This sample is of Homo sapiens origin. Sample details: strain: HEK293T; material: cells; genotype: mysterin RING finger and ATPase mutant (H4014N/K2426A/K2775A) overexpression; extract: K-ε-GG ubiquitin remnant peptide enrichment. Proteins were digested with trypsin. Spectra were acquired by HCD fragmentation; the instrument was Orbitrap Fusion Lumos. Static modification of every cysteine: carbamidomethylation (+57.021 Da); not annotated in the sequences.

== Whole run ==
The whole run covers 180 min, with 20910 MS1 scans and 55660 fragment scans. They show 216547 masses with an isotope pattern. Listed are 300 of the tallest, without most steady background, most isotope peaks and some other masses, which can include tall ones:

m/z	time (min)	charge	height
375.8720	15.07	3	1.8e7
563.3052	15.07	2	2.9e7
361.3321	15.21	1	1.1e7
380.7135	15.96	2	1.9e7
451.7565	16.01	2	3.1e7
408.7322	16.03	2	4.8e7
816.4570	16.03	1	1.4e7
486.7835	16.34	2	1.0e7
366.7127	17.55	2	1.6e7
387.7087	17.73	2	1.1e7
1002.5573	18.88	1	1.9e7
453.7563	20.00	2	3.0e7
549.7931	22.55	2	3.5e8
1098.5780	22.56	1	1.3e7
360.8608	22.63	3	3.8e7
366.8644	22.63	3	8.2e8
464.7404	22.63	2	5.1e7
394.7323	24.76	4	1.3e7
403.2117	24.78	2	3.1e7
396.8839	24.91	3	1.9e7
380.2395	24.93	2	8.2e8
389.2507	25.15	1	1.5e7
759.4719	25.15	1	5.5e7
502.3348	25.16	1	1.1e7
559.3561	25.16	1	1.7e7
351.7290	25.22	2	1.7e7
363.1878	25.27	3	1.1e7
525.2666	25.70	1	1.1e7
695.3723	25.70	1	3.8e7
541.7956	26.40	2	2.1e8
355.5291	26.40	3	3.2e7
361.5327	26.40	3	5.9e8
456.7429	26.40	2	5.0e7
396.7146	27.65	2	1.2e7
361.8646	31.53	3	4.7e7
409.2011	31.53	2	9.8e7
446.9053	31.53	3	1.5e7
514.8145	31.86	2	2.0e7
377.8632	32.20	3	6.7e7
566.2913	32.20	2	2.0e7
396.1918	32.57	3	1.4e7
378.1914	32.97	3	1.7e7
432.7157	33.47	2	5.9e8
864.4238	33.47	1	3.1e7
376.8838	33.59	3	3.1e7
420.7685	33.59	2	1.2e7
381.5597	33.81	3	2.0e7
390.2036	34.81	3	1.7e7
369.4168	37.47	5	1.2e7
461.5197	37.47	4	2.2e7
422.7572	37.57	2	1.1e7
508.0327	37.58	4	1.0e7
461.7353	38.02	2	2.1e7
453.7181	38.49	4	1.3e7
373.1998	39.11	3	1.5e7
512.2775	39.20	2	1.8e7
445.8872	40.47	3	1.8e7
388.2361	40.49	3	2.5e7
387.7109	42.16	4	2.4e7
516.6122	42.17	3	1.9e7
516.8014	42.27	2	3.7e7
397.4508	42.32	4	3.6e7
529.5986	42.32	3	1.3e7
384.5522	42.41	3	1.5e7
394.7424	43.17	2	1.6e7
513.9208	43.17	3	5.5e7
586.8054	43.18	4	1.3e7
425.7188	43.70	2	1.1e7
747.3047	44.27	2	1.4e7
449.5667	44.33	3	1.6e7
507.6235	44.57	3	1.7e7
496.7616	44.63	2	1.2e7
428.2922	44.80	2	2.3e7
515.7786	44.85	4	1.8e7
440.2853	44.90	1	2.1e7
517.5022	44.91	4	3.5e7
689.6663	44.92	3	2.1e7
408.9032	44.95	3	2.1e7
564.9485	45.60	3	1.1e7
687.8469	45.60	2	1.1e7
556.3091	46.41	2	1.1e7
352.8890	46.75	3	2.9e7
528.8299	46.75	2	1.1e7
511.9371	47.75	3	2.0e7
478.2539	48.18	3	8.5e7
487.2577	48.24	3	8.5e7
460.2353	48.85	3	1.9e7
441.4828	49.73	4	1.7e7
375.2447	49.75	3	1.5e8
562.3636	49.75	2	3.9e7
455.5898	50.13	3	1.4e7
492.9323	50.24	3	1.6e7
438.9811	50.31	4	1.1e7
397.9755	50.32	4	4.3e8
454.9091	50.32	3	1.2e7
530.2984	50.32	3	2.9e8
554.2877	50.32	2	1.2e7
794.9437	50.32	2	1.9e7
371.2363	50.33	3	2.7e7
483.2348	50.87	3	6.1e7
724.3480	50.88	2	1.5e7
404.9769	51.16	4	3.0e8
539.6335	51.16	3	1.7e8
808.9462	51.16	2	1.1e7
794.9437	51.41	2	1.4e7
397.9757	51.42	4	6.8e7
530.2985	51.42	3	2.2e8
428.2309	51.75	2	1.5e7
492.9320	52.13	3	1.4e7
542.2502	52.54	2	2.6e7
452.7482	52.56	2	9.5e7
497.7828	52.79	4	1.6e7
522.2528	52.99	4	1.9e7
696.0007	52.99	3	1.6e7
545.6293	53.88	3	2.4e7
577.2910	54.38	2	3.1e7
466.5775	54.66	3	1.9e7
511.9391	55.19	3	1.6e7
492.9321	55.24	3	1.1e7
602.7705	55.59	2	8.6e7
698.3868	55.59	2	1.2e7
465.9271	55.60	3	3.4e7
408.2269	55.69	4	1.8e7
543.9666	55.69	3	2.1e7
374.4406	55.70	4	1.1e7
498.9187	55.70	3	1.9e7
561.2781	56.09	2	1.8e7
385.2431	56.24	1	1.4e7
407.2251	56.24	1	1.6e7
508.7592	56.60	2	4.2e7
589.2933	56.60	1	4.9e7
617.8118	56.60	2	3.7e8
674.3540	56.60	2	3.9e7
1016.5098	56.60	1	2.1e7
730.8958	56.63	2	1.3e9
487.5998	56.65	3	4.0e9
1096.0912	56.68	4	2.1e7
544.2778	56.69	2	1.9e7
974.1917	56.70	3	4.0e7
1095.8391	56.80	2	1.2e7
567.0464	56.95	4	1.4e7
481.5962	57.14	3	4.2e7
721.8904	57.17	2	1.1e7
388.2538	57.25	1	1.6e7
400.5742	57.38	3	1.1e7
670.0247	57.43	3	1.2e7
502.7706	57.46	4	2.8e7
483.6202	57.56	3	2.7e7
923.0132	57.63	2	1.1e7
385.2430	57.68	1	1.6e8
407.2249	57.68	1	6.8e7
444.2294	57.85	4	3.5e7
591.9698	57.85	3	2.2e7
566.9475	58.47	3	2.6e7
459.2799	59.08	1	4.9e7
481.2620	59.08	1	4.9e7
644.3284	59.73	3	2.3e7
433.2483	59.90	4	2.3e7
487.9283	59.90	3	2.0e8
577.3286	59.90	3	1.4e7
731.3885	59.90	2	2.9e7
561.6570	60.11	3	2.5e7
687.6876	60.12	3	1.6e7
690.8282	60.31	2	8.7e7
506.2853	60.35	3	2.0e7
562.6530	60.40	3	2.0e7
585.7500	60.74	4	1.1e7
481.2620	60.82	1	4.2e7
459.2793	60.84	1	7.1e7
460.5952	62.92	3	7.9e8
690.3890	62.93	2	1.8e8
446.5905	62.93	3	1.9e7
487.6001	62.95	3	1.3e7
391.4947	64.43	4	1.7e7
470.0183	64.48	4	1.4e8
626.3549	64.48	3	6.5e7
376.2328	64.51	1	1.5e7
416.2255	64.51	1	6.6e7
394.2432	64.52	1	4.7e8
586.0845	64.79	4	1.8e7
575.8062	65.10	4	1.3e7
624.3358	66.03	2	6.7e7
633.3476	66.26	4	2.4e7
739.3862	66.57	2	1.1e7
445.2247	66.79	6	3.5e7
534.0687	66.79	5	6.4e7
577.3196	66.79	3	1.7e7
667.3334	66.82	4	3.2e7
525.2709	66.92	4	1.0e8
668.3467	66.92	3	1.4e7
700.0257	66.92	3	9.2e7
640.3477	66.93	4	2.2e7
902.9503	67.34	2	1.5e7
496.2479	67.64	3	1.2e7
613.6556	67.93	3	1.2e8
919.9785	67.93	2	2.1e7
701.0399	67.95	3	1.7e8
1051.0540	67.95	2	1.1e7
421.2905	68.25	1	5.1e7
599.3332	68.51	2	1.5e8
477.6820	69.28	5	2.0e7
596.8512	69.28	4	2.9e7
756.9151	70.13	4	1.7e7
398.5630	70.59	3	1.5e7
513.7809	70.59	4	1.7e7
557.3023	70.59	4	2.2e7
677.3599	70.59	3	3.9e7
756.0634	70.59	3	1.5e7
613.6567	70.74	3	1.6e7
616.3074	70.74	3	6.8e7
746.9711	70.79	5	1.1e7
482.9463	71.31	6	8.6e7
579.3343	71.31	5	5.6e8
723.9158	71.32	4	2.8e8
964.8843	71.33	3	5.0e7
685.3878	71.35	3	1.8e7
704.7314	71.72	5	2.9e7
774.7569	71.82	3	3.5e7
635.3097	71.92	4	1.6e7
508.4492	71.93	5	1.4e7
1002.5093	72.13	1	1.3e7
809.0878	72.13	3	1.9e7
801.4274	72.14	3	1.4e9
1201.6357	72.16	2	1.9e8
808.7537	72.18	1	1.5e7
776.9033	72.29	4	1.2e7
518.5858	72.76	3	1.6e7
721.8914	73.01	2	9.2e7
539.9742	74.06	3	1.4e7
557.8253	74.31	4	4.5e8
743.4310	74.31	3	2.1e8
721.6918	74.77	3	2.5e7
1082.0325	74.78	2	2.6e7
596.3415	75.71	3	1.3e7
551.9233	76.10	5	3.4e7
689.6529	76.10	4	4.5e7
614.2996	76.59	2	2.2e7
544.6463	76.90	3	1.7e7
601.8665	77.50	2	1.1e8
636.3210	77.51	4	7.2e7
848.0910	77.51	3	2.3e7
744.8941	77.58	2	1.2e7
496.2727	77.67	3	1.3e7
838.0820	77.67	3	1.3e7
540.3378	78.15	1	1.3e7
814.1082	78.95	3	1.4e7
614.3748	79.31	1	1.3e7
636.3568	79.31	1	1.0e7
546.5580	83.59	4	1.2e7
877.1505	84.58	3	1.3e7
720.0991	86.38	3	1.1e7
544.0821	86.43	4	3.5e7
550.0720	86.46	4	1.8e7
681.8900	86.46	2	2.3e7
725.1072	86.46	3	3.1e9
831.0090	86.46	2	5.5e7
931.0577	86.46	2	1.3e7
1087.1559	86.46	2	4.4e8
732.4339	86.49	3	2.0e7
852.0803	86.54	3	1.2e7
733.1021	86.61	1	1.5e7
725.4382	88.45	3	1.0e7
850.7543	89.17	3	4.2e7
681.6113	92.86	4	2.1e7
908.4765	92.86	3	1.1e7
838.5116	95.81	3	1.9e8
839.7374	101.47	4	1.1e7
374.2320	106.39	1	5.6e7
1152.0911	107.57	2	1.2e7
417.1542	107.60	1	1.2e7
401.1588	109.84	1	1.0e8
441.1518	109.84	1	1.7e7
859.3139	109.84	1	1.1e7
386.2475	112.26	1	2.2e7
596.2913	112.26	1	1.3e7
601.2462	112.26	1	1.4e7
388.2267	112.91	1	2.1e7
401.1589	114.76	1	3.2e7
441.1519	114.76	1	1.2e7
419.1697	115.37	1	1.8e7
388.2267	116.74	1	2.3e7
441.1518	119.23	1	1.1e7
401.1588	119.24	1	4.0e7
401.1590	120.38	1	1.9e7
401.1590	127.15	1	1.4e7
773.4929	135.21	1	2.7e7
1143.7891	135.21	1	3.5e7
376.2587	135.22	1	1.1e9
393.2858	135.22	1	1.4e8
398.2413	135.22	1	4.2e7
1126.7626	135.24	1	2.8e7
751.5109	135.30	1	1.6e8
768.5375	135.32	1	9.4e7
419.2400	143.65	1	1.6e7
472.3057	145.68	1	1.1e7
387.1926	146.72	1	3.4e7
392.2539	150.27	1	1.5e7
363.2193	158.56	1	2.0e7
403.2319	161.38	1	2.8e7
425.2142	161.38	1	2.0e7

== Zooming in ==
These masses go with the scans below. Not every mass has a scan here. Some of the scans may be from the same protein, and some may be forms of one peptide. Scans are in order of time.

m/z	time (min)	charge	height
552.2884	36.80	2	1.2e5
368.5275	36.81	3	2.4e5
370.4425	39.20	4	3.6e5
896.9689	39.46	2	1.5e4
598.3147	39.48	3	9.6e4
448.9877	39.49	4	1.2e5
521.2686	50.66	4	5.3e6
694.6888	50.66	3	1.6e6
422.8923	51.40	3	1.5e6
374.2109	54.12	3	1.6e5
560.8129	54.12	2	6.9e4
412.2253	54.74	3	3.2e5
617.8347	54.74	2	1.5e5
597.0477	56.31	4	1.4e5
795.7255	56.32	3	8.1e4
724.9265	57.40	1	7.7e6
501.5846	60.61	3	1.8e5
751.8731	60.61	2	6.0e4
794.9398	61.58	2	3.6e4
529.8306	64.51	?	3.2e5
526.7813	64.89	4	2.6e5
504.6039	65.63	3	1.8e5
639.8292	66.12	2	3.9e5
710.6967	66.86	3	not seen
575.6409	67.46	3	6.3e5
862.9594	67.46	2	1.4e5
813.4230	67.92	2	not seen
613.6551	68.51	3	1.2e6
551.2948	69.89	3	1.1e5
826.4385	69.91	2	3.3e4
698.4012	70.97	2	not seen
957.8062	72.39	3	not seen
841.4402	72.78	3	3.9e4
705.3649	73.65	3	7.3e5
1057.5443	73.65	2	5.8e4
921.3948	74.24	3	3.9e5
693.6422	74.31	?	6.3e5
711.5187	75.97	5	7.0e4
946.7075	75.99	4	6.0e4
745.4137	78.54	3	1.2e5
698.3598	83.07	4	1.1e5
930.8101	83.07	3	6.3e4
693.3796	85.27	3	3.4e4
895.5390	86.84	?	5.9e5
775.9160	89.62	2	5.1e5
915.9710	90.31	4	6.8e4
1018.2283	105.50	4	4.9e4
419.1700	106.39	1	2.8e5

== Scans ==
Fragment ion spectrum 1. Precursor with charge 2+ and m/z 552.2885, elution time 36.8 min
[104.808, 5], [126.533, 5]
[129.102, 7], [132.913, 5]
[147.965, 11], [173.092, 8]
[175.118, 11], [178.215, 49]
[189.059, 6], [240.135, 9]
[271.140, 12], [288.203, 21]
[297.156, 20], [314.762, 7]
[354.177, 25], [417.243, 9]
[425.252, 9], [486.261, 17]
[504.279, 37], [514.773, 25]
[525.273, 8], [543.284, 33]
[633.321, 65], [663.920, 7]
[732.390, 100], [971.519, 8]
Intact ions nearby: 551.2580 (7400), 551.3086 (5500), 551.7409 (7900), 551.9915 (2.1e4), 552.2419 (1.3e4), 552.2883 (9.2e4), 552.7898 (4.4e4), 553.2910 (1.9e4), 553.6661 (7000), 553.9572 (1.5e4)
Matched peaks: 175.118 [y(1)+], 288.203 [y(2)+], 354.177 [b(2)-H2O+], 417.243 [y(3)+], 504.279 [y(4)+], 543.284 [parent-H2O++], 633.321 [y(5)+], 732.390 [y(6)+]
Assignment: EK[GG]VESELR
Probability: 0.99

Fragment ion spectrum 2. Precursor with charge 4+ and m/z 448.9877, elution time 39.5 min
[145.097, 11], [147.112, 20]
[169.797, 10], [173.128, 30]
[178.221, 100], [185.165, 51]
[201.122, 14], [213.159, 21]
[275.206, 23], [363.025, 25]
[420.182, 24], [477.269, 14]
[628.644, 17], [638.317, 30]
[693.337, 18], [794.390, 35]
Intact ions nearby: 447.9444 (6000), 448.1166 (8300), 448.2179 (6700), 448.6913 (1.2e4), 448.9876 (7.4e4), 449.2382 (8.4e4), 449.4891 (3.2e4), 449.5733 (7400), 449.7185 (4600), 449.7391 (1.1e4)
Matched peaks: 147.112 [y(1)+], 173.128 [int IS-CO], 185.165 [a(2)+], 201.122 [int IS], 213.159 [b(2)+], 275.206 [y(2)+], 477.269 [y(4)+], 638.317 [y(10)-H2O++], 693.337 [y(6)+], 794.390 [y(7)+]
Assignment: VISSIEQK[GG]TDTSDKK
Probability: 0.90

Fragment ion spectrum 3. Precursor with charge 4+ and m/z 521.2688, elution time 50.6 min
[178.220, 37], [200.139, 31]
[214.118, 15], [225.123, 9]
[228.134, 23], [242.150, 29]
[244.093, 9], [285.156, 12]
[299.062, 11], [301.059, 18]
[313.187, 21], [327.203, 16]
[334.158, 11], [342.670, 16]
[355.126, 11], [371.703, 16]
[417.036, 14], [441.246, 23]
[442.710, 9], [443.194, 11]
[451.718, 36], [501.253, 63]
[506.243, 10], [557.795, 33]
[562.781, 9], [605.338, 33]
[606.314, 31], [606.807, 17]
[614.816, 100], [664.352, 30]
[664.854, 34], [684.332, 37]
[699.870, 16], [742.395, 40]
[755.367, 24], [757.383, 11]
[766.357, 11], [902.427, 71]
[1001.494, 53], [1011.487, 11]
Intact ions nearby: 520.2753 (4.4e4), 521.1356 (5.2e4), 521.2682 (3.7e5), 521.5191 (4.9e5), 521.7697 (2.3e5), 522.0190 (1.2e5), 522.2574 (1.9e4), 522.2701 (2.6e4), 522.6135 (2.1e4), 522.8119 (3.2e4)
Matched peaks: 200.139 [int NI-CO], 214.118 [int VN], 225.123 [b(2)-NH3+], 228.134 [int NI], 242.150 [b(2)+], 244.093 [int QD], 285.156 [int AVN], 313.187 [b(3)+], 327.203 [int VNI], 371.703 [y(5)++], 441.246 [b(4)+], 442.710 [y(6)-H2O++], 451.718 [y(6)++], 501.253 [y(7)++], 557.795 [y(8)++], 605.338 [y(4)+], 614.816 [y(9)++], 664.352 [y(10)++], 664.854 [y(10)++ isotope], 684.332 [b(6)+], 699.870 [y(11)++], 742.395 [y(5)+], 755.367 [b(7)+], 757.383 [y(12)++], 902.427 [y(6)+], 1001.494 [y(7)+]
Assignment: LQAQQDAVNIVCHSK[GG]TR
Probability: 0.99

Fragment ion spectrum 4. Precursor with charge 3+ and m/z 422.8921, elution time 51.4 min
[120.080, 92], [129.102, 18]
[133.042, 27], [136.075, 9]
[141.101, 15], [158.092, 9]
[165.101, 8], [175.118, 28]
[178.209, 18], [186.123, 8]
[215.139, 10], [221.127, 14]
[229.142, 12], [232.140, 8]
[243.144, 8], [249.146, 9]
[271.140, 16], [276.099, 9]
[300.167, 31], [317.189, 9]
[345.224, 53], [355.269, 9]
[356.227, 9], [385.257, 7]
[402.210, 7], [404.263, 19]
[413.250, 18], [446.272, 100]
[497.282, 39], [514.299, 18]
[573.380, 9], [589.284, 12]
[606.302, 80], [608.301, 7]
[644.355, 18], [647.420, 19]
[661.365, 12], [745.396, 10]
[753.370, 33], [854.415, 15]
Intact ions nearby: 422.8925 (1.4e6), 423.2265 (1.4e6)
Matched peaks: 120.080 [imm(F)], 133.042 [imm(C(cam))], 158.092 [y(1)-NH3+], 175.118 [y(1)+], 215.139 [int IT], 300.167 [b(2)+], 345.224 [y(3)+], 356.227 [int K[GG]I], 385.257 [a(3)+], 413.250 [b(3)+], 446.272 [y(4)+], 514.299 [b(4)+], 606.302 [y(5)+], 661.365 [b(5)+], 753.370 [y(6)+], 854.415 [y(7)+]
Assignment: GK[GG]ITFCTGIR
Probability: 0.99

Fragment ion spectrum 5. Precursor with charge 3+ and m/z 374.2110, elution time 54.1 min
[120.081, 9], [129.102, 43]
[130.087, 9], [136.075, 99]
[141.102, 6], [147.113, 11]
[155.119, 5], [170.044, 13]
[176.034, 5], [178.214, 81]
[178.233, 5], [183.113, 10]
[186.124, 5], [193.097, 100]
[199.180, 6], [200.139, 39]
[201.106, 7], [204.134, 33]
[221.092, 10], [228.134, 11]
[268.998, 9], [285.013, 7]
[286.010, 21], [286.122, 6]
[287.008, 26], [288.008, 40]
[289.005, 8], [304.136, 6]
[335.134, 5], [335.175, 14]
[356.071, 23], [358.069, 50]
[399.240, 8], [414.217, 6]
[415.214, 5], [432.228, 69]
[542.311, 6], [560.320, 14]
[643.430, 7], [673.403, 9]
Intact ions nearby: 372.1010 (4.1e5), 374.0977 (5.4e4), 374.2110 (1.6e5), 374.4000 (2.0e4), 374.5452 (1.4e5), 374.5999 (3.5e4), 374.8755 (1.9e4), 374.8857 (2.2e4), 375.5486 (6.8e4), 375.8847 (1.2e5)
Matched peaks: 129.102 [y(1)-H2O+], 130.087 [y(1)-NH3+], 136.075 [imm(Y)], 147.113 [y(1)+], 186.124 [y(2)-H2O+], 193.097 [a(2)+], 200.139 [int NL-CO], 204.134 [y(2)+], 221.092 [b(2)+], 228.134 [int NL], 286.122 [int PMG], 335.134 [b(3)+], 335.175 [y(3)+], 414.217 [y(4)-H2O+], 432.228 [y(4)+], 560.320 [y(5)+], 673.403 [y(6)+]
Assignment: GYNLLKPMGK
Probability: 0.99

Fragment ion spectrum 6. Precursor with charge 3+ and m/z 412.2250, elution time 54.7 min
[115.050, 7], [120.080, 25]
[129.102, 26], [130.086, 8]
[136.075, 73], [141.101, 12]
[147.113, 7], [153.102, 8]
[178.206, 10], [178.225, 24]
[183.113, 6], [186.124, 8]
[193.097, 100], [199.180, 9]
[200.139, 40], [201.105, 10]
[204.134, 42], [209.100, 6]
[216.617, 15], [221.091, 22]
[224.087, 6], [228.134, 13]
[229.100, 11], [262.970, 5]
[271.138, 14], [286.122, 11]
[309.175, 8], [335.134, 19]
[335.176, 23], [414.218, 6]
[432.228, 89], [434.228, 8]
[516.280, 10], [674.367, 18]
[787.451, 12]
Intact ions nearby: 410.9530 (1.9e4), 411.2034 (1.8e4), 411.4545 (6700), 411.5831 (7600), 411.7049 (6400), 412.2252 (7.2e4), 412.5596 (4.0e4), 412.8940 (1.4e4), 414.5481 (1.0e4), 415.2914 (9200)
Compared with scan 5, the neutral mass is about 114.04 Da heavier. The peaks in common include scan 5's b(2)+, b(3)+, y(1)+, y(2)+, y(3)+ and y(4)+. Shifted by that mass: scan 5's y(5)+ to 674.367, y(6)+ to 787.451.
Matched peaks: 129.102 [y(1)-H2O+], 130.086 [y(1)-NH3+], 136.075 [imm(Y)], 147.113 [y(1)+], 186.124 [y(2)-H2O+], 193.097 [a(2)+], 200.139 [int NL-CO], 201.105 [int PM-CO], 204.134 [y(2)+], 216.617 [y(4)++], 221.091 [b(2)+], 228.134 [int NL], 229.100 [int PM], 286.122 [int PMG], 335.134 [b(3)+], 335.176 [y(3)+], 414.218 [y(4)-H2O+], 432.228 [y(4)+], 516.280 [b(8)++], 674.367 [y(5)+], 787.451 [y(6)+]
Assignment: GYNLLK[GG]PMGK
Probability: 0.99

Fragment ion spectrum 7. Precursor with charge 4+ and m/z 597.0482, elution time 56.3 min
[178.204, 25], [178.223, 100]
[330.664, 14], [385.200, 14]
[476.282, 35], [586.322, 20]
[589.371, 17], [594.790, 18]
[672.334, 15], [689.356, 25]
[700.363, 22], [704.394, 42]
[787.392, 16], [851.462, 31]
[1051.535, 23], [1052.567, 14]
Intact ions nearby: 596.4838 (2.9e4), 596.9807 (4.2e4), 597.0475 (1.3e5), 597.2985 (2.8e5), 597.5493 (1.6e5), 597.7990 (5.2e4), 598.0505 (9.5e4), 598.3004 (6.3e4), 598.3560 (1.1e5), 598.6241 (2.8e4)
Matched peaks: 385.200 [b(7)-H2O++], 476.282 [y(3)+], 586.322 [b(5)+], 589.371 [y(4)+], 594.790 [b(11)-H2O++], 700.363 [b(6)+], 704.394 [y(5)+], 787.392 [b(7)+], 851.462 [y(6)+], 1051.535 [y(8)+]
Assignment: KQTIDNSQGAYQEAFDISK[GG]K
Probability: 0.90

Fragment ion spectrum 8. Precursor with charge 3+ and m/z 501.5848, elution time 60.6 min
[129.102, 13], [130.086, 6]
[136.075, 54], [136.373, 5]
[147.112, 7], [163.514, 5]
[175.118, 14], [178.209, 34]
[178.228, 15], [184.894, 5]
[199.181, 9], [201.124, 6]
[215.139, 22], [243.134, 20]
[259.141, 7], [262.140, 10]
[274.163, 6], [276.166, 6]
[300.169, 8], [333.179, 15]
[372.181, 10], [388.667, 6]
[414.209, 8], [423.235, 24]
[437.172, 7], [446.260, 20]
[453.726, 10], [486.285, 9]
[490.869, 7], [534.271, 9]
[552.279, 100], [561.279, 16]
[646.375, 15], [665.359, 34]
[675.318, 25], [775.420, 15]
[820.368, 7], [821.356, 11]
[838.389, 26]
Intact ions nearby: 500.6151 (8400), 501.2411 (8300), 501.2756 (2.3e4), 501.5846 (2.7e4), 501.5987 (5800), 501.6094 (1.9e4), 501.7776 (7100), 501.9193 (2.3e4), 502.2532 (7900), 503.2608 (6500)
Matched peaks: 136.075 [imm(Y)], 175.118 [y(1)+], 215.139 [int IE-CO], 243.134 [int IE], 259.141 [y(2)-NH3+], 276.166 [y(2)+], 300.169 [b(2)+], 333.179 [y(5)++], 414.209 [b(3)+], 423.235 [y(3)+], 534.271 [y(4)-H2O+], 552.279 [y(4)+], 561.279 [b(4)+], 665.359 [y(5)+], 675.318 [b(5)+], 820.368 [b(6)-H2O+], 821.356 [b(6)-NH3+], 838.389 [b(6)+]
Assignment: K[GG]GNFNYIEFTR
Probability: 0.99

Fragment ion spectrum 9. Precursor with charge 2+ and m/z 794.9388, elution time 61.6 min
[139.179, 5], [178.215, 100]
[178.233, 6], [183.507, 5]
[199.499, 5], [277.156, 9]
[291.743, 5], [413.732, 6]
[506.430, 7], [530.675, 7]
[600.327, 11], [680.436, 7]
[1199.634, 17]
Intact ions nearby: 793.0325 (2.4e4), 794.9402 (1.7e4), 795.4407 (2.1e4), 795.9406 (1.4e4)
Matched peaks: 277.156 [b(2)+], 600.327 [y(11)++], 1199.634 [y(11)+]
Assignment: YLIPNAGDATK[GG]AIK
Probability: 0.55

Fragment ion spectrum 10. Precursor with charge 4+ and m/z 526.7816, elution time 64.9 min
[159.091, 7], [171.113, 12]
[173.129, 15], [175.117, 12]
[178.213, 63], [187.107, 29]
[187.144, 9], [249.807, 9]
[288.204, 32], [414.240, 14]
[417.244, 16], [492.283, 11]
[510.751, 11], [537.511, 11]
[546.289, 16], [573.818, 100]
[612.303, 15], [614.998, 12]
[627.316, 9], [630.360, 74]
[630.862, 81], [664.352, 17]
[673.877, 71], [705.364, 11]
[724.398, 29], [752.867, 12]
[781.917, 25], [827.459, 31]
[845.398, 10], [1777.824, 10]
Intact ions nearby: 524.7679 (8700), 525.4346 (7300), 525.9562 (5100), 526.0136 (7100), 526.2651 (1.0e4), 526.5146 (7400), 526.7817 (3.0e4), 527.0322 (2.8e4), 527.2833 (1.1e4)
Matched peaks: 171.113 [b(2)+], 175.117 [y(1)+], 288.204 [y(2)+], 414.240 [y(7)++], 417.244 [y(3)+], 492.283 [y(8)++], 546.289 [y(4)+], 573.818 [y(9)++], 630.360 [y(10)++], 630.862 [y(10)++ isotope], 664.352 [y(16)+++], 673.877 [y(11)++], 724.398 [y(12)++], 781.917 [y(13)++], 827.459 [y(7)+], 845.398 [b(7)+]
Assignment: LGEK[GG]DTSLYRPALEELR
Probability: 0.99

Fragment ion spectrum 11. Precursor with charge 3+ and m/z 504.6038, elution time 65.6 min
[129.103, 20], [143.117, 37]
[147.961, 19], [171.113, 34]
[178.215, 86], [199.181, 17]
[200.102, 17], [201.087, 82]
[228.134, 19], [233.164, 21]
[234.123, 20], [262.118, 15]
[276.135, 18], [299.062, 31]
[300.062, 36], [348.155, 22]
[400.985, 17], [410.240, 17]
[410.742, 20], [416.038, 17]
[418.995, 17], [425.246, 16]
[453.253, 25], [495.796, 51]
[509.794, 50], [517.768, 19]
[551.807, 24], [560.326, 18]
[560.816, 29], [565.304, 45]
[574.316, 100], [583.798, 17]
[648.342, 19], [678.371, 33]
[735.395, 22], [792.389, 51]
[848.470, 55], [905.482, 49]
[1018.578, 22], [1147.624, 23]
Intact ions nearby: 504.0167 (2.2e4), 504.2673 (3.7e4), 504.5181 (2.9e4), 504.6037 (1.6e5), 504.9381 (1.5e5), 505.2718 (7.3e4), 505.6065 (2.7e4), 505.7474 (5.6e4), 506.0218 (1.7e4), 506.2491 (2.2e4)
Matched peaks: 143.117 [int LG-CO], 171.113 [int LG], 200.102 [y(2)-H2O+], 201.087 [y(2)-NH3+], 228.134 [int GLG], 276.135 [int FQ], 348.155 [y(3)-NH3+], 453.253 [b(9)++], 509.794 [b(10)++], 565.304 [b(11)-H2O++], 574.316 [b(11)++], 678.371 [b(6)+], 735.395 [b(7)+], 848.470 [b(8)+], 905.482 [b(9)+], 1018.578 [b(10)+], 1147.624 [b(11)+]
Assignment: AGGHK[GG]LGLGLEFQA
Probability: 0.85

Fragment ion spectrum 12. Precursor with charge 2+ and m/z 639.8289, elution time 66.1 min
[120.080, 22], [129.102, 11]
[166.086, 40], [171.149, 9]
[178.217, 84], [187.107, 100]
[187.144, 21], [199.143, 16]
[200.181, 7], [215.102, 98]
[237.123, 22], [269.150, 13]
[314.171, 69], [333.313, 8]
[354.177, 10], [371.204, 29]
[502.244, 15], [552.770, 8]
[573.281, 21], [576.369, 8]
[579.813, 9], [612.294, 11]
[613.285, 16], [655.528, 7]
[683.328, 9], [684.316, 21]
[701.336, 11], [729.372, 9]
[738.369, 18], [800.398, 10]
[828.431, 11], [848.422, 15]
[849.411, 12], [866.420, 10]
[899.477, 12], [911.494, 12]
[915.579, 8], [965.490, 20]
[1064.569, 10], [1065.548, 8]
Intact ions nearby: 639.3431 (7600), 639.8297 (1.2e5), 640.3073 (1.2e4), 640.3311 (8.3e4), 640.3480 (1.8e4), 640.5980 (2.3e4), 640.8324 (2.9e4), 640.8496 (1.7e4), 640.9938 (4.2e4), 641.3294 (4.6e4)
Matched peaks: 120.080 [imm(F)], 166.086 [y(1)+], 171.149 [int VV-CO], 187.107 [a(2)+], 199.143 [int VV], 215.102 [b(2)+], 237.123 [y(2)+], 314.171 [b(3)+], 371.204 [int QK[GG]], 502.244 [int K[GG]QM], 573.281 [int K[GG]QMA], 738.369 [y(5)+], 866.420 [y(6)+], 911.494 [b(7)+], 965.490 [y(7)+], 1064.569 [y(8)+]
Assignment: DVVVQK[GG]QMAF
Probability: 0.99

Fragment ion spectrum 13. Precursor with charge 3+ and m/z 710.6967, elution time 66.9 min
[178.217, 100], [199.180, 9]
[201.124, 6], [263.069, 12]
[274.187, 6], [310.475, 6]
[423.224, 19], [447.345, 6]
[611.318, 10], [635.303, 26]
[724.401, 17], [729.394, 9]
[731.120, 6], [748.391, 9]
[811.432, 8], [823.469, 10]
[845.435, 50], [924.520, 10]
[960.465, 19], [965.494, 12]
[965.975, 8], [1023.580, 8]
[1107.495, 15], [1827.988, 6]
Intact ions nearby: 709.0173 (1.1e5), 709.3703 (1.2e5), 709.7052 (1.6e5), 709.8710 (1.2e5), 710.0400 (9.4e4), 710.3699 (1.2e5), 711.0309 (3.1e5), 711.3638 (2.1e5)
Matched peaks: 201.124 [b(2)+], 263.069 [int M[Oxidation]D], 423.224 [y(9)++], 611.318 [int PK[GG]GVD], 635.303 [y(7)+], 724.401 [int PK[GG]GVDI], 748.391 [y(8)+], 811.432 [b(7)+], 845.435 [y(9)+], 924.520 [b(8)+], 960.465 [y(10)+], 965.494 [y(18)++], 1023.580 [b(9)+], 1107.495 [y(11)+]
Assignment: ISPK[GG]GVDIVM[Oxidation]DPLGGSDTAK
Probability: 0.90

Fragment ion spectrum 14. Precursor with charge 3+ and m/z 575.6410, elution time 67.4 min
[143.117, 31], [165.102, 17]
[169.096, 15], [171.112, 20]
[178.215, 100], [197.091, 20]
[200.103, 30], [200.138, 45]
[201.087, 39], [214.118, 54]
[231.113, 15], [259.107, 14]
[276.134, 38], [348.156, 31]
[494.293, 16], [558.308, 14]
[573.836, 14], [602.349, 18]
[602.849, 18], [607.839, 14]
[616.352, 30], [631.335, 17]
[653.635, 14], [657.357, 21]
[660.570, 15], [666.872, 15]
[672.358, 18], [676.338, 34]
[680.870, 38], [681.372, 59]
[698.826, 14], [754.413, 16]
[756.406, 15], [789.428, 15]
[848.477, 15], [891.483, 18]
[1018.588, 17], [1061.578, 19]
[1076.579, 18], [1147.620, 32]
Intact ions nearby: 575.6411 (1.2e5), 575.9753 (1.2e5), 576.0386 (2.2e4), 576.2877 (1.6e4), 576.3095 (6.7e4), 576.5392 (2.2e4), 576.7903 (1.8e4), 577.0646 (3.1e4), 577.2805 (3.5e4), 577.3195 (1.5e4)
Relative to scan 11, this peptide measures about 213.11 Da heavier. Shifted by that mass, divided by the ion's charge: that scan's b(6)+ to 891.483 (b(9)+ here), b(8)+ to 1061.578 (b(11)+ here), b(10)++ to 616.352 (b(13)++ here), b(11)++ to 680.870 (b(14)++ here).
Matched peaks: 197.091 [b(2)-NH3+], 200.103 [y(2)-H2O+], 201.087 [y(2)-NH3+], 214.118 [b(2)+], 348.156 [y(3)-NH3+], 607.839 [b(13)-NH3++], 616.352 [b(13)++], 672.358 [b(14)-NH3++], 680.870 [b(14)++], 681.372 [b(14)++ isotope], 754.413 [b(15)++], 756.406 [y(15)++], 891.483 [b(9)+], 1061.578 [b(11)+]
Assignment: NVNAGGHKLGLGLEFQA
Probability: 0.90

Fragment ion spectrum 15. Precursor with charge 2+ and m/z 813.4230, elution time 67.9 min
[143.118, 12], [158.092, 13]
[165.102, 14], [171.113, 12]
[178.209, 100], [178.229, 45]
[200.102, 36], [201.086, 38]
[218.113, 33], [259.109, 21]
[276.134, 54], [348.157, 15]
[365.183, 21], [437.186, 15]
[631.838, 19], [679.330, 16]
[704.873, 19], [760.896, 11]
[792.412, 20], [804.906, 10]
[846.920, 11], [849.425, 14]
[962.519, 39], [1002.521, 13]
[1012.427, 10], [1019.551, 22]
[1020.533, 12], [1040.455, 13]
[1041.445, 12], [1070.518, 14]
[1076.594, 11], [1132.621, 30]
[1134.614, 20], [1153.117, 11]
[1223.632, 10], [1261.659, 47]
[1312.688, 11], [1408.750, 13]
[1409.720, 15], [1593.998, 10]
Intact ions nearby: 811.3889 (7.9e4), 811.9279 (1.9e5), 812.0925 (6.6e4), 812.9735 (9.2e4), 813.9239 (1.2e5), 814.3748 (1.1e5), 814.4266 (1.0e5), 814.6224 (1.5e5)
Against scan 11, the neutral mass is about 114.04 Da heavier. Shifted by that mass: scan 11's b(6)+ to 792.412 (b(7)+ here), b(7)+ to 849.425 (b(8)+ here), b(8)+ to 962.519 (b(9)+ here), b(10)+ to 1132.621 (b(11)+ here), b(11)+ to 1261.659 (b(12)+ here).
Matched peaks: 143.118 [int LG-CO], 158.092 [a(2)+], 171.113 [int LG], 200.102 [y(2)-H2O+], 201.086 [y(2)-NH3+], 218.113 [y(2)+], 276.134 [int FQ], 348.157 [y(3)-NH3+], 365.183 [y(3)+], 437.186 [b(5)+], 679.330 [b(6)+], 704.873 [b(13)++], 792.412 [b(7)+], 804.906 [parent-NH3++], 849.425 [b(8)+], 962.519 [b(9)+], 1002.521 [b(10)-NH3+], 1019.551 [b(10)+], 1132.621 [b(11)+], 1261.659 [b(12)+], 1408.750 [b(13)+]
Assignment: NAGGHK[GG]LGLGLEFQA
Probability: 0.99

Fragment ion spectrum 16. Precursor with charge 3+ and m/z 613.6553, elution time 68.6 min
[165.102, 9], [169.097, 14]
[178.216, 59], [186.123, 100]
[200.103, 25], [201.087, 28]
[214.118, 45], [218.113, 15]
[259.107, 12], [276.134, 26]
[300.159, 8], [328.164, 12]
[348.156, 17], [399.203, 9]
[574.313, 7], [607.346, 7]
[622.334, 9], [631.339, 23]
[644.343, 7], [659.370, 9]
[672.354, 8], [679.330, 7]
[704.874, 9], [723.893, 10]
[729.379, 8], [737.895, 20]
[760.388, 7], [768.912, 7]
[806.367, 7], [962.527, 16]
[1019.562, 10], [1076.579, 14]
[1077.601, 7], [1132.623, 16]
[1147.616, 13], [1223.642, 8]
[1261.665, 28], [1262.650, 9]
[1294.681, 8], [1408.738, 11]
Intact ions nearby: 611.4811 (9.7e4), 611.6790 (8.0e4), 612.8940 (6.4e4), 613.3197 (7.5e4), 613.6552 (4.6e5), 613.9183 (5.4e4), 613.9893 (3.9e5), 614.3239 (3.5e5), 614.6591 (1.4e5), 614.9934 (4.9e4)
Matched peaks: 186.123 [a(2)+], 200.103 [y(2)-H2O+], 201.087 [y(2)-NH3+], 214.118 [b(2)+], 218.113 [y(2)+], 300.159 [int GLE], 328.164 [b(3)+], 348.156 [y(3)-NH3+], 399.203 [b(4)+], 729.379 [b(14)-NH3++], 737.895 [b(14)++], 760.388 [y(7)-NH3+]
Assignment: NVNAGGHK[GG]LGLGLEFQA
Probability: 0.90

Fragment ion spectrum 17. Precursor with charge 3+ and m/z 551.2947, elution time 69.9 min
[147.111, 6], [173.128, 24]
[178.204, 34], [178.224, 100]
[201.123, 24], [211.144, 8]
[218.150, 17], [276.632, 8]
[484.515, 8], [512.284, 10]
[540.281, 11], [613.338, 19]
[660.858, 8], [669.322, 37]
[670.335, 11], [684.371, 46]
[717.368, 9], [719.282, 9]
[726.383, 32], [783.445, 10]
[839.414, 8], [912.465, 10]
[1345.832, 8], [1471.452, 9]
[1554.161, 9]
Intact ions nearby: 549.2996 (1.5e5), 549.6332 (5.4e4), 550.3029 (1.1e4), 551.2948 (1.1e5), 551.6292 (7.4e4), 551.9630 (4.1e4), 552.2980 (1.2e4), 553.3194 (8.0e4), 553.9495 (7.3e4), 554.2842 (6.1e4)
Matched peaks: 147.111 [y(1)+], 173.128 [a(2)+], 201.123 [b(2)+], 218.150 [y(2)+], 512.284 [y(4)+], 613.338 [y(5)+], 669.322 [int PK[GG]AEE], 684.371 [y(6)+], 717.368 [y(12)-H2O++], 726.383 [y(12)++], 783.445 [y(7)+], 912.465 [y(8)+]
Assignment: LSPK[GG]AEEVATFFAK
Probability: 0.99

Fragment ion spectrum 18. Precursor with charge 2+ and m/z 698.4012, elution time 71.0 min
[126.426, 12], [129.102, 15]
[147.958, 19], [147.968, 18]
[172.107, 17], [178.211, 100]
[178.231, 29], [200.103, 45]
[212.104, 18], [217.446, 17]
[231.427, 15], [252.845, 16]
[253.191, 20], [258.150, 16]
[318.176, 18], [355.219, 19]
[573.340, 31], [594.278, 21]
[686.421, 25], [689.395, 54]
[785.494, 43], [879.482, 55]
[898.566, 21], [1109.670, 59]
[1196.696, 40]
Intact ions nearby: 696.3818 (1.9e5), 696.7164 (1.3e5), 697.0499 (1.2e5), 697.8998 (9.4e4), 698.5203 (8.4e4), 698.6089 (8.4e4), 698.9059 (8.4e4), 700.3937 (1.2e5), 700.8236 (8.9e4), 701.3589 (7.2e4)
Matched peaks: 129.102 [y(1)-H2O+], 172.107 [a(2)+], 200.103 [b(2)+], 212.104 [int PN], 318.176 [y(3)+], 573.340 [y(6)+], 594.278 [b(6)-NH3+], 686.421 [y(7)+], 689.395 [parent-H2O++], 785.494 [y(8)+], 898.566 [y(9)+], 1109.670 [y(11)+], 1196.696 [y(12)+]
Assignment: QASPNIVIALAGNK
Probability: 0.99

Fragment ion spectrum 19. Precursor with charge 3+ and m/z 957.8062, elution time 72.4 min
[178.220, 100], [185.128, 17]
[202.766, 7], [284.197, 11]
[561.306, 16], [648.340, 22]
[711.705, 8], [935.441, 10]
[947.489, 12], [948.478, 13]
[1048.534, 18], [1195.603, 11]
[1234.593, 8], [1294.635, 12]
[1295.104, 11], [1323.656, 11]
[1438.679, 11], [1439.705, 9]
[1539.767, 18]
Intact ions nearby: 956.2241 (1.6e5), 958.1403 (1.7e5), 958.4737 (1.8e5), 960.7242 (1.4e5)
Matched peaks: none made
Assignment: none found

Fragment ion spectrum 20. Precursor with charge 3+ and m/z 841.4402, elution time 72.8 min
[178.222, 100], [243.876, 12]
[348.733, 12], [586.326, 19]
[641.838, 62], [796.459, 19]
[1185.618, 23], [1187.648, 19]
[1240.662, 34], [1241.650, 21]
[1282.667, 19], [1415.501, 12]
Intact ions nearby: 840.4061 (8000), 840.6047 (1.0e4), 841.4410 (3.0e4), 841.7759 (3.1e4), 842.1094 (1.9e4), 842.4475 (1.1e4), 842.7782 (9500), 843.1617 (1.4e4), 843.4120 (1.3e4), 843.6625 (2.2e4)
Matched peaks: 586.326 [y(5)+], 641.838 [y(11)++], 796.459 [y(7)+], 1185.618 [y(10)+], 1240.662 [b(10)+], 1282.667 [y(11)+]
Assignment: FLEHK[GG]GPVFAPPYEPLPENVK
Probability: 0.60

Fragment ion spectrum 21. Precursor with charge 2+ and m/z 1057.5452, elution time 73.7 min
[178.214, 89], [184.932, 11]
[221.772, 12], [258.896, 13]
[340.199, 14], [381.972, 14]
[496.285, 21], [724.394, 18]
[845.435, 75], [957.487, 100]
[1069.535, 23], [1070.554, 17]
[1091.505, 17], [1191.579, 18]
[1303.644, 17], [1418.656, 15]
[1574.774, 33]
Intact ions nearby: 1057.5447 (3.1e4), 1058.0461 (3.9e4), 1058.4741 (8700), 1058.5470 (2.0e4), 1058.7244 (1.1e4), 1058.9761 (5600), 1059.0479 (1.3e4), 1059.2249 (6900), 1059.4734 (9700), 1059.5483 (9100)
Relative to scan 13, the neutral mass is about 15.99 Da lighter. The peaks in common include scan 13's y(9)+. Moved by the same mass, divided by the ion's charge: that scan's y(11)+ to 1091.505, y(18)++ to 957.487.
Matched peaks: 340.199 [int PK[GG]], 496.285 [int PK[GG]GV], 724.394 [int PK[GG]GVDI], 845.435 [y(9)+], 957.487 [y(18)++], 1091.505 [y(11)+], 1303.644 [y(13)+], 1574.774 [y(16)+]
Assignment: ISPK[GG]GVDIVMDPLGGSDTAK
Probability: 0.90

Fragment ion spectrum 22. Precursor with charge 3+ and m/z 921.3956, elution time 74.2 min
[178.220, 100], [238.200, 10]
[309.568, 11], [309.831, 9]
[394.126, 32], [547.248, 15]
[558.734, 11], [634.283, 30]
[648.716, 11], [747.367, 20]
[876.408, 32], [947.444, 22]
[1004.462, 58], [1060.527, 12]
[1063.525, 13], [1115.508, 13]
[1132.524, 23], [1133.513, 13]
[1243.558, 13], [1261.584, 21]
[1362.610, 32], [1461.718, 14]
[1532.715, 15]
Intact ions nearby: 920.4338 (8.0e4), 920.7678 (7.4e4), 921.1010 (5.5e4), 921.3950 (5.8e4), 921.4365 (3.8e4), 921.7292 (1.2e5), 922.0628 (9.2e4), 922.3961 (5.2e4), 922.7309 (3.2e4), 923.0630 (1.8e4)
Matched peaks: 394.126 [b(3)+], 547.248 [y(4)+], 634.283 [y(5)+], 747.367 [y(6)+], 876.408 [y(7)+], 947.444 [y(8)+], 1004.462 [y(9)+], 1115.508 [y(10)-NH3+], 1132.524 [y(10)+], 1243.558 [y(11)-H2O+], 1261.584 [y(11)+], 1362.610 [y(12)+], 1532.715 [y(14)+]
Assignment: YDDMATCMK[GG]AVTEQGAELSNEER
Probability: 0.99

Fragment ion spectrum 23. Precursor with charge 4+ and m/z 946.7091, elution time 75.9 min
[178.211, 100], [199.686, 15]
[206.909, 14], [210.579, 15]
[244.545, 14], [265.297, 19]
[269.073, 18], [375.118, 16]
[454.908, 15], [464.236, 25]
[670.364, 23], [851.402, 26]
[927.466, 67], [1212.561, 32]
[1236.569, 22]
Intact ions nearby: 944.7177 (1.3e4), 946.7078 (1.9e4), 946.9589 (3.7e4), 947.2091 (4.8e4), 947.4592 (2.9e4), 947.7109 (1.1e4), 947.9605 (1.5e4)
Matched peaks: 464.236 [b(11)++], 670.364 [b(8)+], 851.402 [y(7)+], 927.466 [b(11)+], 1212.561 [y(10)+]
Assignment: RAAAASAAEAGIATTGTEDSDDALLK[GG]M[Oxidation]TISQQEFGR
Probability: 0.60

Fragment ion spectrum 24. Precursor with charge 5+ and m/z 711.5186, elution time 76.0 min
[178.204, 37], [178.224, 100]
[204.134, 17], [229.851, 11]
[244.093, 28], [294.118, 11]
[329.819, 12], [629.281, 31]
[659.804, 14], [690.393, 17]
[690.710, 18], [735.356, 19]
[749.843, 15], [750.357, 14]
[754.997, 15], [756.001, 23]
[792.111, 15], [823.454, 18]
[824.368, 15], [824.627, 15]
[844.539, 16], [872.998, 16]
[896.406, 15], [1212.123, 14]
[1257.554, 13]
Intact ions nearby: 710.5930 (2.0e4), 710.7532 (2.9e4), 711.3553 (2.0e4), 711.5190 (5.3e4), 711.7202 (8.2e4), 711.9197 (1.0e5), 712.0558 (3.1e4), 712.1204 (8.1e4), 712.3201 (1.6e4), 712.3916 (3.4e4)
Matched peaks: 204.134 [y(2)+], 244.093 [b(2)+], 629.281 [y(11)++], 735.356 [y(7)+], 1257.554 [y(11)+]
Assignment: DQEEGVMEK[GG]LQNGDLDHMIPQHCSSELDGK
Probability: 0.60

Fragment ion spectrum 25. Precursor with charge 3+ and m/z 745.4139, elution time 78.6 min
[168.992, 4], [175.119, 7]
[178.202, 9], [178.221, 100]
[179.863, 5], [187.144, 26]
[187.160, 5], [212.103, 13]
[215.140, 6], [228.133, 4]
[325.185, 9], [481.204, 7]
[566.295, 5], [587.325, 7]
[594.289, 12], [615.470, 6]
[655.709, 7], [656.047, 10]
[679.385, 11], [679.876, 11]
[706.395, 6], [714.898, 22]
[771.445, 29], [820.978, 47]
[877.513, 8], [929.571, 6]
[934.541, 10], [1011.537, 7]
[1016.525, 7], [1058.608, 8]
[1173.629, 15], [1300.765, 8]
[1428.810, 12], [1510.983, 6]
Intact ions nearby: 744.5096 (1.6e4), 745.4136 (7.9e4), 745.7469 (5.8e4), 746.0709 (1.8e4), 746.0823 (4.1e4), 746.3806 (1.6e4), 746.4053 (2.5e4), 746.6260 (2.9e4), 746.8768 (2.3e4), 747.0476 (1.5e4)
Matched peaks: 175.119 [y(1)+], 212.103 [int PN], 228.133 [int NI], 325.185 [int PNI], 481.204 [b(5)+], 566.295 [a(6)+], 587.325 [y(10)++], 594.289 [b(6)+], 655.709 [y(18)+++], 656.047 [y(18)+++ isotope], 679.385 [y(12)++], 706.395 [y(13)-NH3++], 714.898 [y(13)++], 771.445 [y(14)++], 820.978 [y(15)++], 877.513 [y(16)++], 934.541 [y(17)++], 1173.629 [y(10)+], 1428.810 [y(13)+]
Assignment: [Gln->pyro-Glu]-QASPNIVIALAGNK[GG]ADLASKR
Probability: 0.55
Competing matches: [Gln->pyro-Glu]-QASPNIVIALAGNKADLASK[GG]R [0.30]

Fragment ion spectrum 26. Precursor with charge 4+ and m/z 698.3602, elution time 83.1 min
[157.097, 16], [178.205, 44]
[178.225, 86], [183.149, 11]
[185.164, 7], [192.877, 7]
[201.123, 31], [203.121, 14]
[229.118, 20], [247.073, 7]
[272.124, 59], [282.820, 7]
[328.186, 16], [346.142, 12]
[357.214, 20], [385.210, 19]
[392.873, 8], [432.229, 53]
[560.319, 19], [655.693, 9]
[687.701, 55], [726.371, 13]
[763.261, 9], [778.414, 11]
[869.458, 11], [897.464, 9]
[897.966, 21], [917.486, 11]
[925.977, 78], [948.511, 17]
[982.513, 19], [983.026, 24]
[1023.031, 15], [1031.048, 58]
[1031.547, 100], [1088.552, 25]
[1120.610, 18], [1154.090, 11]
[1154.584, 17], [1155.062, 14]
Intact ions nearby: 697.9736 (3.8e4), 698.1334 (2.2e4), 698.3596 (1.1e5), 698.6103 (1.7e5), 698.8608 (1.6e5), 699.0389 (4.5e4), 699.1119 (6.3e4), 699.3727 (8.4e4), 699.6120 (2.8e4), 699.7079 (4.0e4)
Matched peaks: 157.097 [b(2)+], 201.123 [int DI-CO], 229.118 [int DI], 247.073 [int MD], 272.124 [b(3)+], 328.186 [int VDI], 346.142 [int VMD], 357.214 [a(4)+], 385.210 [b(4)+], 432.229 [y(4)+], 560.319 [y(5)+], 687.701 [y(19)+++], 897.464 [y(16)++], 925.977 [y(17)++], 982.513 [y(18)++], 1031.048 [y(19)++], 1031.547 [y(19)++ isotope], 1088.552 [y(20)++], 1120.610 [y(10)+], 1154.090 [y(21)++], 1154.584 [y(21)++ isotope]
Assignment: GVDIVMDPLGGSDTAK[GG]GYNLLKPMGK
Probability: 0.90

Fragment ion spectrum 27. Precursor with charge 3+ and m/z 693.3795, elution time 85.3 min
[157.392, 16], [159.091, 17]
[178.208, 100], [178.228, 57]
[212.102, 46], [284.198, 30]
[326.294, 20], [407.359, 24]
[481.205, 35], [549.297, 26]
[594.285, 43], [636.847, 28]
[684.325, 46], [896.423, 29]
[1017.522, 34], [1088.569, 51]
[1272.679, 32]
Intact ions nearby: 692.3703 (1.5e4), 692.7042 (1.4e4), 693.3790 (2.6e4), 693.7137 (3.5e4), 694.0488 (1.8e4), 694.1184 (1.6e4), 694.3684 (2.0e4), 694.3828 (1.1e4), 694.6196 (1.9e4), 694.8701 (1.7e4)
Matched peaks: 284.198 [int VIA], 481.205 [b(5)+], 594.285 [b(6)+], 636.847 [y(12)++], 1017.522 [y(9)+], 1088.569 [y(10)+], 1272.679 [y(12)+]
Assignment: [Gln->pyro-Glu]-QASPNIVIALAGNKADLASK[GG]
Probability: 0.50
Competing matches: [Gln->pyro-Glu]-QASPNIVIALAGNK[GG]ADLASK [0.40]

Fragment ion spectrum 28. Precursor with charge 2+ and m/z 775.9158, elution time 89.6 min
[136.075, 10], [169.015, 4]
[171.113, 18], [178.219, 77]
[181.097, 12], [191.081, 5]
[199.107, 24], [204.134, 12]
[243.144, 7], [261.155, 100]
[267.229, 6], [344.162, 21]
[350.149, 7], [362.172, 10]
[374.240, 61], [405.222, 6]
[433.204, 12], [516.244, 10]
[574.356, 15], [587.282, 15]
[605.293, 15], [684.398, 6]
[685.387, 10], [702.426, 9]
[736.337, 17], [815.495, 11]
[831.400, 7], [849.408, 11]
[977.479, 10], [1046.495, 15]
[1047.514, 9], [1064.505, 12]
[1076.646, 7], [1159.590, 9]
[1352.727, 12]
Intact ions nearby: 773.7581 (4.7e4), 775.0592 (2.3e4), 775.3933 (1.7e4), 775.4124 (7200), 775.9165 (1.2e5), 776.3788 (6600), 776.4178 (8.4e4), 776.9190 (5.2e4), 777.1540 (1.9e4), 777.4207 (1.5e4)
Matched peaks: none made
Assignment: none found

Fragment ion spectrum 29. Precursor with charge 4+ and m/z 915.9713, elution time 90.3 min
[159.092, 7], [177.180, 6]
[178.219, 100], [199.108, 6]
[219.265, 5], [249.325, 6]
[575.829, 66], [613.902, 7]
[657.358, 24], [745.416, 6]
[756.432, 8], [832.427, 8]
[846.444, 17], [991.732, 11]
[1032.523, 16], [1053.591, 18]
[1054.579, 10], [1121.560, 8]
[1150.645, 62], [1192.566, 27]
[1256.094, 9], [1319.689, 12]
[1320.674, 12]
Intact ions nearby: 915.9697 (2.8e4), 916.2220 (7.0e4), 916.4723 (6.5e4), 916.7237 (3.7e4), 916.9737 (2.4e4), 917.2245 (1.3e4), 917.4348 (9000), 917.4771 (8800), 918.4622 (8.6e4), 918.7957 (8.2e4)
Matched peaks: 159.092 [imm(W)], 199.108 [int PT], 575.829 [y(12)++], 657.358 [y(7)+], 756.432 [y(8)+], 846.444 [b(7)+], 1032.523 [b(8)+], 1053.591 [y(11)+], 1150.645 [y(12)+], 1192.566 [b(9)+], 1256.094 [b(20)++]
Assignment: RSIQFVDWCPTGFK[GG]VGINYQPPTVVPGGDLAK
Probability: 0.60

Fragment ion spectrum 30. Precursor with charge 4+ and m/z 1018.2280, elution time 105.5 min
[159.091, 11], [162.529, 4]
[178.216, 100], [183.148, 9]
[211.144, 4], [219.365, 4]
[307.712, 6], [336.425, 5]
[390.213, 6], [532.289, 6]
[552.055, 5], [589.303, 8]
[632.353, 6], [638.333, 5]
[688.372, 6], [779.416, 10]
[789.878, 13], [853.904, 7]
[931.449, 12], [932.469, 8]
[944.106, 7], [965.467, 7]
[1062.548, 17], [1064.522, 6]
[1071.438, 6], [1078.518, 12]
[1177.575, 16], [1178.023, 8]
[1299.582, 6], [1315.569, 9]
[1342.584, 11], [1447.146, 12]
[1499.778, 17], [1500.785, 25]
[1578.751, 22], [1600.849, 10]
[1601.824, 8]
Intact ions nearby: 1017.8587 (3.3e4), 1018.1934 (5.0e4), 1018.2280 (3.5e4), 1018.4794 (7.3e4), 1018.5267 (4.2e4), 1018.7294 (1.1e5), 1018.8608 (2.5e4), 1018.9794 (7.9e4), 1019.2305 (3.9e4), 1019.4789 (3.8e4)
Matched peaks: none made
Assignment: no confident match

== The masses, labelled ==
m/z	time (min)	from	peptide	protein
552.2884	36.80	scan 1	EK[GG]VESELR	YWHAQ
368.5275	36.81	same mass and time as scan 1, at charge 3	EK[GG]VESELR	YWHAQ
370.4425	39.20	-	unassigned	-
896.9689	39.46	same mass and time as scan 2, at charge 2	VISSIEQK[GG]TDTSDKK	YWHAQ
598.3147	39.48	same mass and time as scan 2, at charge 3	VISSIEQK[GG]TDTSDKK	YWHAQ
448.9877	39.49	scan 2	VISSIEQK[GG]TDTSDKK	YWHAQ
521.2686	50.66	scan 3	LQAQQDAVNIVCHSK[GG]TR	PSMD4
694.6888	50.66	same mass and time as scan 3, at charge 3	LQAQQDAVNIVCHSK[GG]TR	PSMD4
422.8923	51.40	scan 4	GK[GG]ITFCTGIR	PSMD4
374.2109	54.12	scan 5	GYNLLKPMGK	VAT1
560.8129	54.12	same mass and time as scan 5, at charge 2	GYNLLKPMGK	VAT1
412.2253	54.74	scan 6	GYNLLK[GG]PMGK	VAT1
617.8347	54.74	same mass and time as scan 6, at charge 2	GYNLLK[GG]PMGK	VAT1
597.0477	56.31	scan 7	KQTIDNSQGAYQEAFDISK[GG]K	YWHAQ
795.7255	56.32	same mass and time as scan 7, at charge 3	KQTIDNSQGAYQEAFDISK[GG]K	YWHAQ
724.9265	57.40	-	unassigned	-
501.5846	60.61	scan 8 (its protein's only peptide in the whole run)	K[GG]GNFNYIEFTR	MYL12A (or a close relative) (rests on one peptide)
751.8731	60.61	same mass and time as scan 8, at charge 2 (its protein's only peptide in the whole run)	K[GG]GNFNYIEFTR	MYL12A (or a close relative) (rests on one peptide)
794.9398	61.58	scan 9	YLIPNAGDATK[GG]AIK (uncertain)	TBC1D23, if the peptide is right
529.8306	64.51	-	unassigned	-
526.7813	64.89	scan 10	LGEK[GG]DTSLYRPALEELR	PSMD2
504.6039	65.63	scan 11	AGGHK[GG]LGLGLEFQA	VDAC1
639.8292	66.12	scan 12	DVVVQK[GG]QMAF	PSMD2
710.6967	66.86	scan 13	ISPK[GG]GVDIVM[Oxidation]DPLGGSDTAK	VAT1
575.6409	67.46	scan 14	NVNAGGHKLGLGLEFQA	VDAC1
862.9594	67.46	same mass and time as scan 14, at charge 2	NVNAGGHKLGLGLEFQA	VDAC1
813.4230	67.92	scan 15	NAGGHK[GG]LGLGLEFQA	VDAC1
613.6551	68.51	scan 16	NVNAGGHK[GG]LGLGLEFQA	VDAC1
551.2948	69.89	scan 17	LSPK[GG]AEEVATFFAK	TOP1
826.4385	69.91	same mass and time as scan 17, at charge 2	LSPK[GG]AEEVATFFAK	TOP1
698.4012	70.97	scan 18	QASPNIVIALAGNK	RAB5C
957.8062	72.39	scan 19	unassigned	-
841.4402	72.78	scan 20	FLEHK[GG]GPVFAPPYEPLPENVK (uncertain)	TOP1, if the peptide is right
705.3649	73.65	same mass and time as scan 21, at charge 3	ISPK[GG]GVDIVMDPLGGSDTAK	VAT1
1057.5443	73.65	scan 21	ISPK[GG]GVDIVMDPLGGSDTAK	VAT1
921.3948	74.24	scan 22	YDDMATCMK[GG]AVTEQGAELSNEER	YWHAQ
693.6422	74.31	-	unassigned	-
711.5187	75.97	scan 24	DQEEGVMEK[GG]LQNGDLDHMIPQHCSSELDGK (uncertain)	SLC39A14, if the peptide is right
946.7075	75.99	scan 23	RAAAASAAEAGIATTGTEDSDDALLK[GG]M[Oxidation]TISQQEFGR (uncertain)	PSMD4, if the peptide is right
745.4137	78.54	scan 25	[Gln->pyro-Glu]-QASPNIVIALAGNK[GG]ADLASKR (site uncertain)	RAB5C
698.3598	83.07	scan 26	GVDIVMDPLGGSDTAK[GG]GYNLLKPMGK	VAT1
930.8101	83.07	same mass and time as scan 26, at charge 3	GVDIVMDPLGGSDTAK[GG]GYNLLKPMGK	VAT1
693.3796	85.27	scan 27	[Gln->pyro-Glu]-QASPNIVIALAGNKADLASK[GG] (site uncertain)	RAB5C
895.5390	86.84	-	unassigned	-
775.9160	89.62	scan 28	unassigned	-
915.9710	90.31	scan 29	RSIQFVDWCPTGFK[GG]VGINYQPPTVVPGGDLAK (uncertain)	TUBA1B (or a close relative), if the peptide is right
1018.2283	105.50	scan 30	unassigned	-
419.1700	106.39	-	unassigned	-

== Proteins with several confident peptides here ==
- Scans 1, 2, 7 and 22: 4 peptides of 14-3-3 protein theta (YWHAQ, P27348). These scans cover residues 19-41, 61-75, 84-91 and 139-158 of its 245 residues.
- Scans 3 and 4: 2 peptides of 26S proteasome non-ATPase regulatory subunit 4 (PSMD4, P55036). These scans cover residues 26-42 and 82-91 of its 377 residues. Scan 23 may belong here too.
- Scans 5, 6, 13, 21 and 26: 3 peptides of Synaptic vesicle membrane protein VAT-1 homolog (VAT1, Q99536). These scans cover residues 252-281 of its 393 residues.
- Scans 10 and 12: 2 peptides of 26S proteasome non-ATPase regulatory subunit 2 (PSMD2, Q13200). These scans cover residues 63-79 and 287-296 of its 908 residues.
- Scans 11, 14, 15 and 16: 3 peptides of Non-selective voltage-gated ion channel VDAC1 (VDAC1, P21796). These scans cover residues 267-283 of its 283 residues.
- Scans 18, 25 and 27: 3 peptides of Ras-related protein Rab-5C (RAB5C, P51148). These scans cover residues 122-142 of its 216 residues.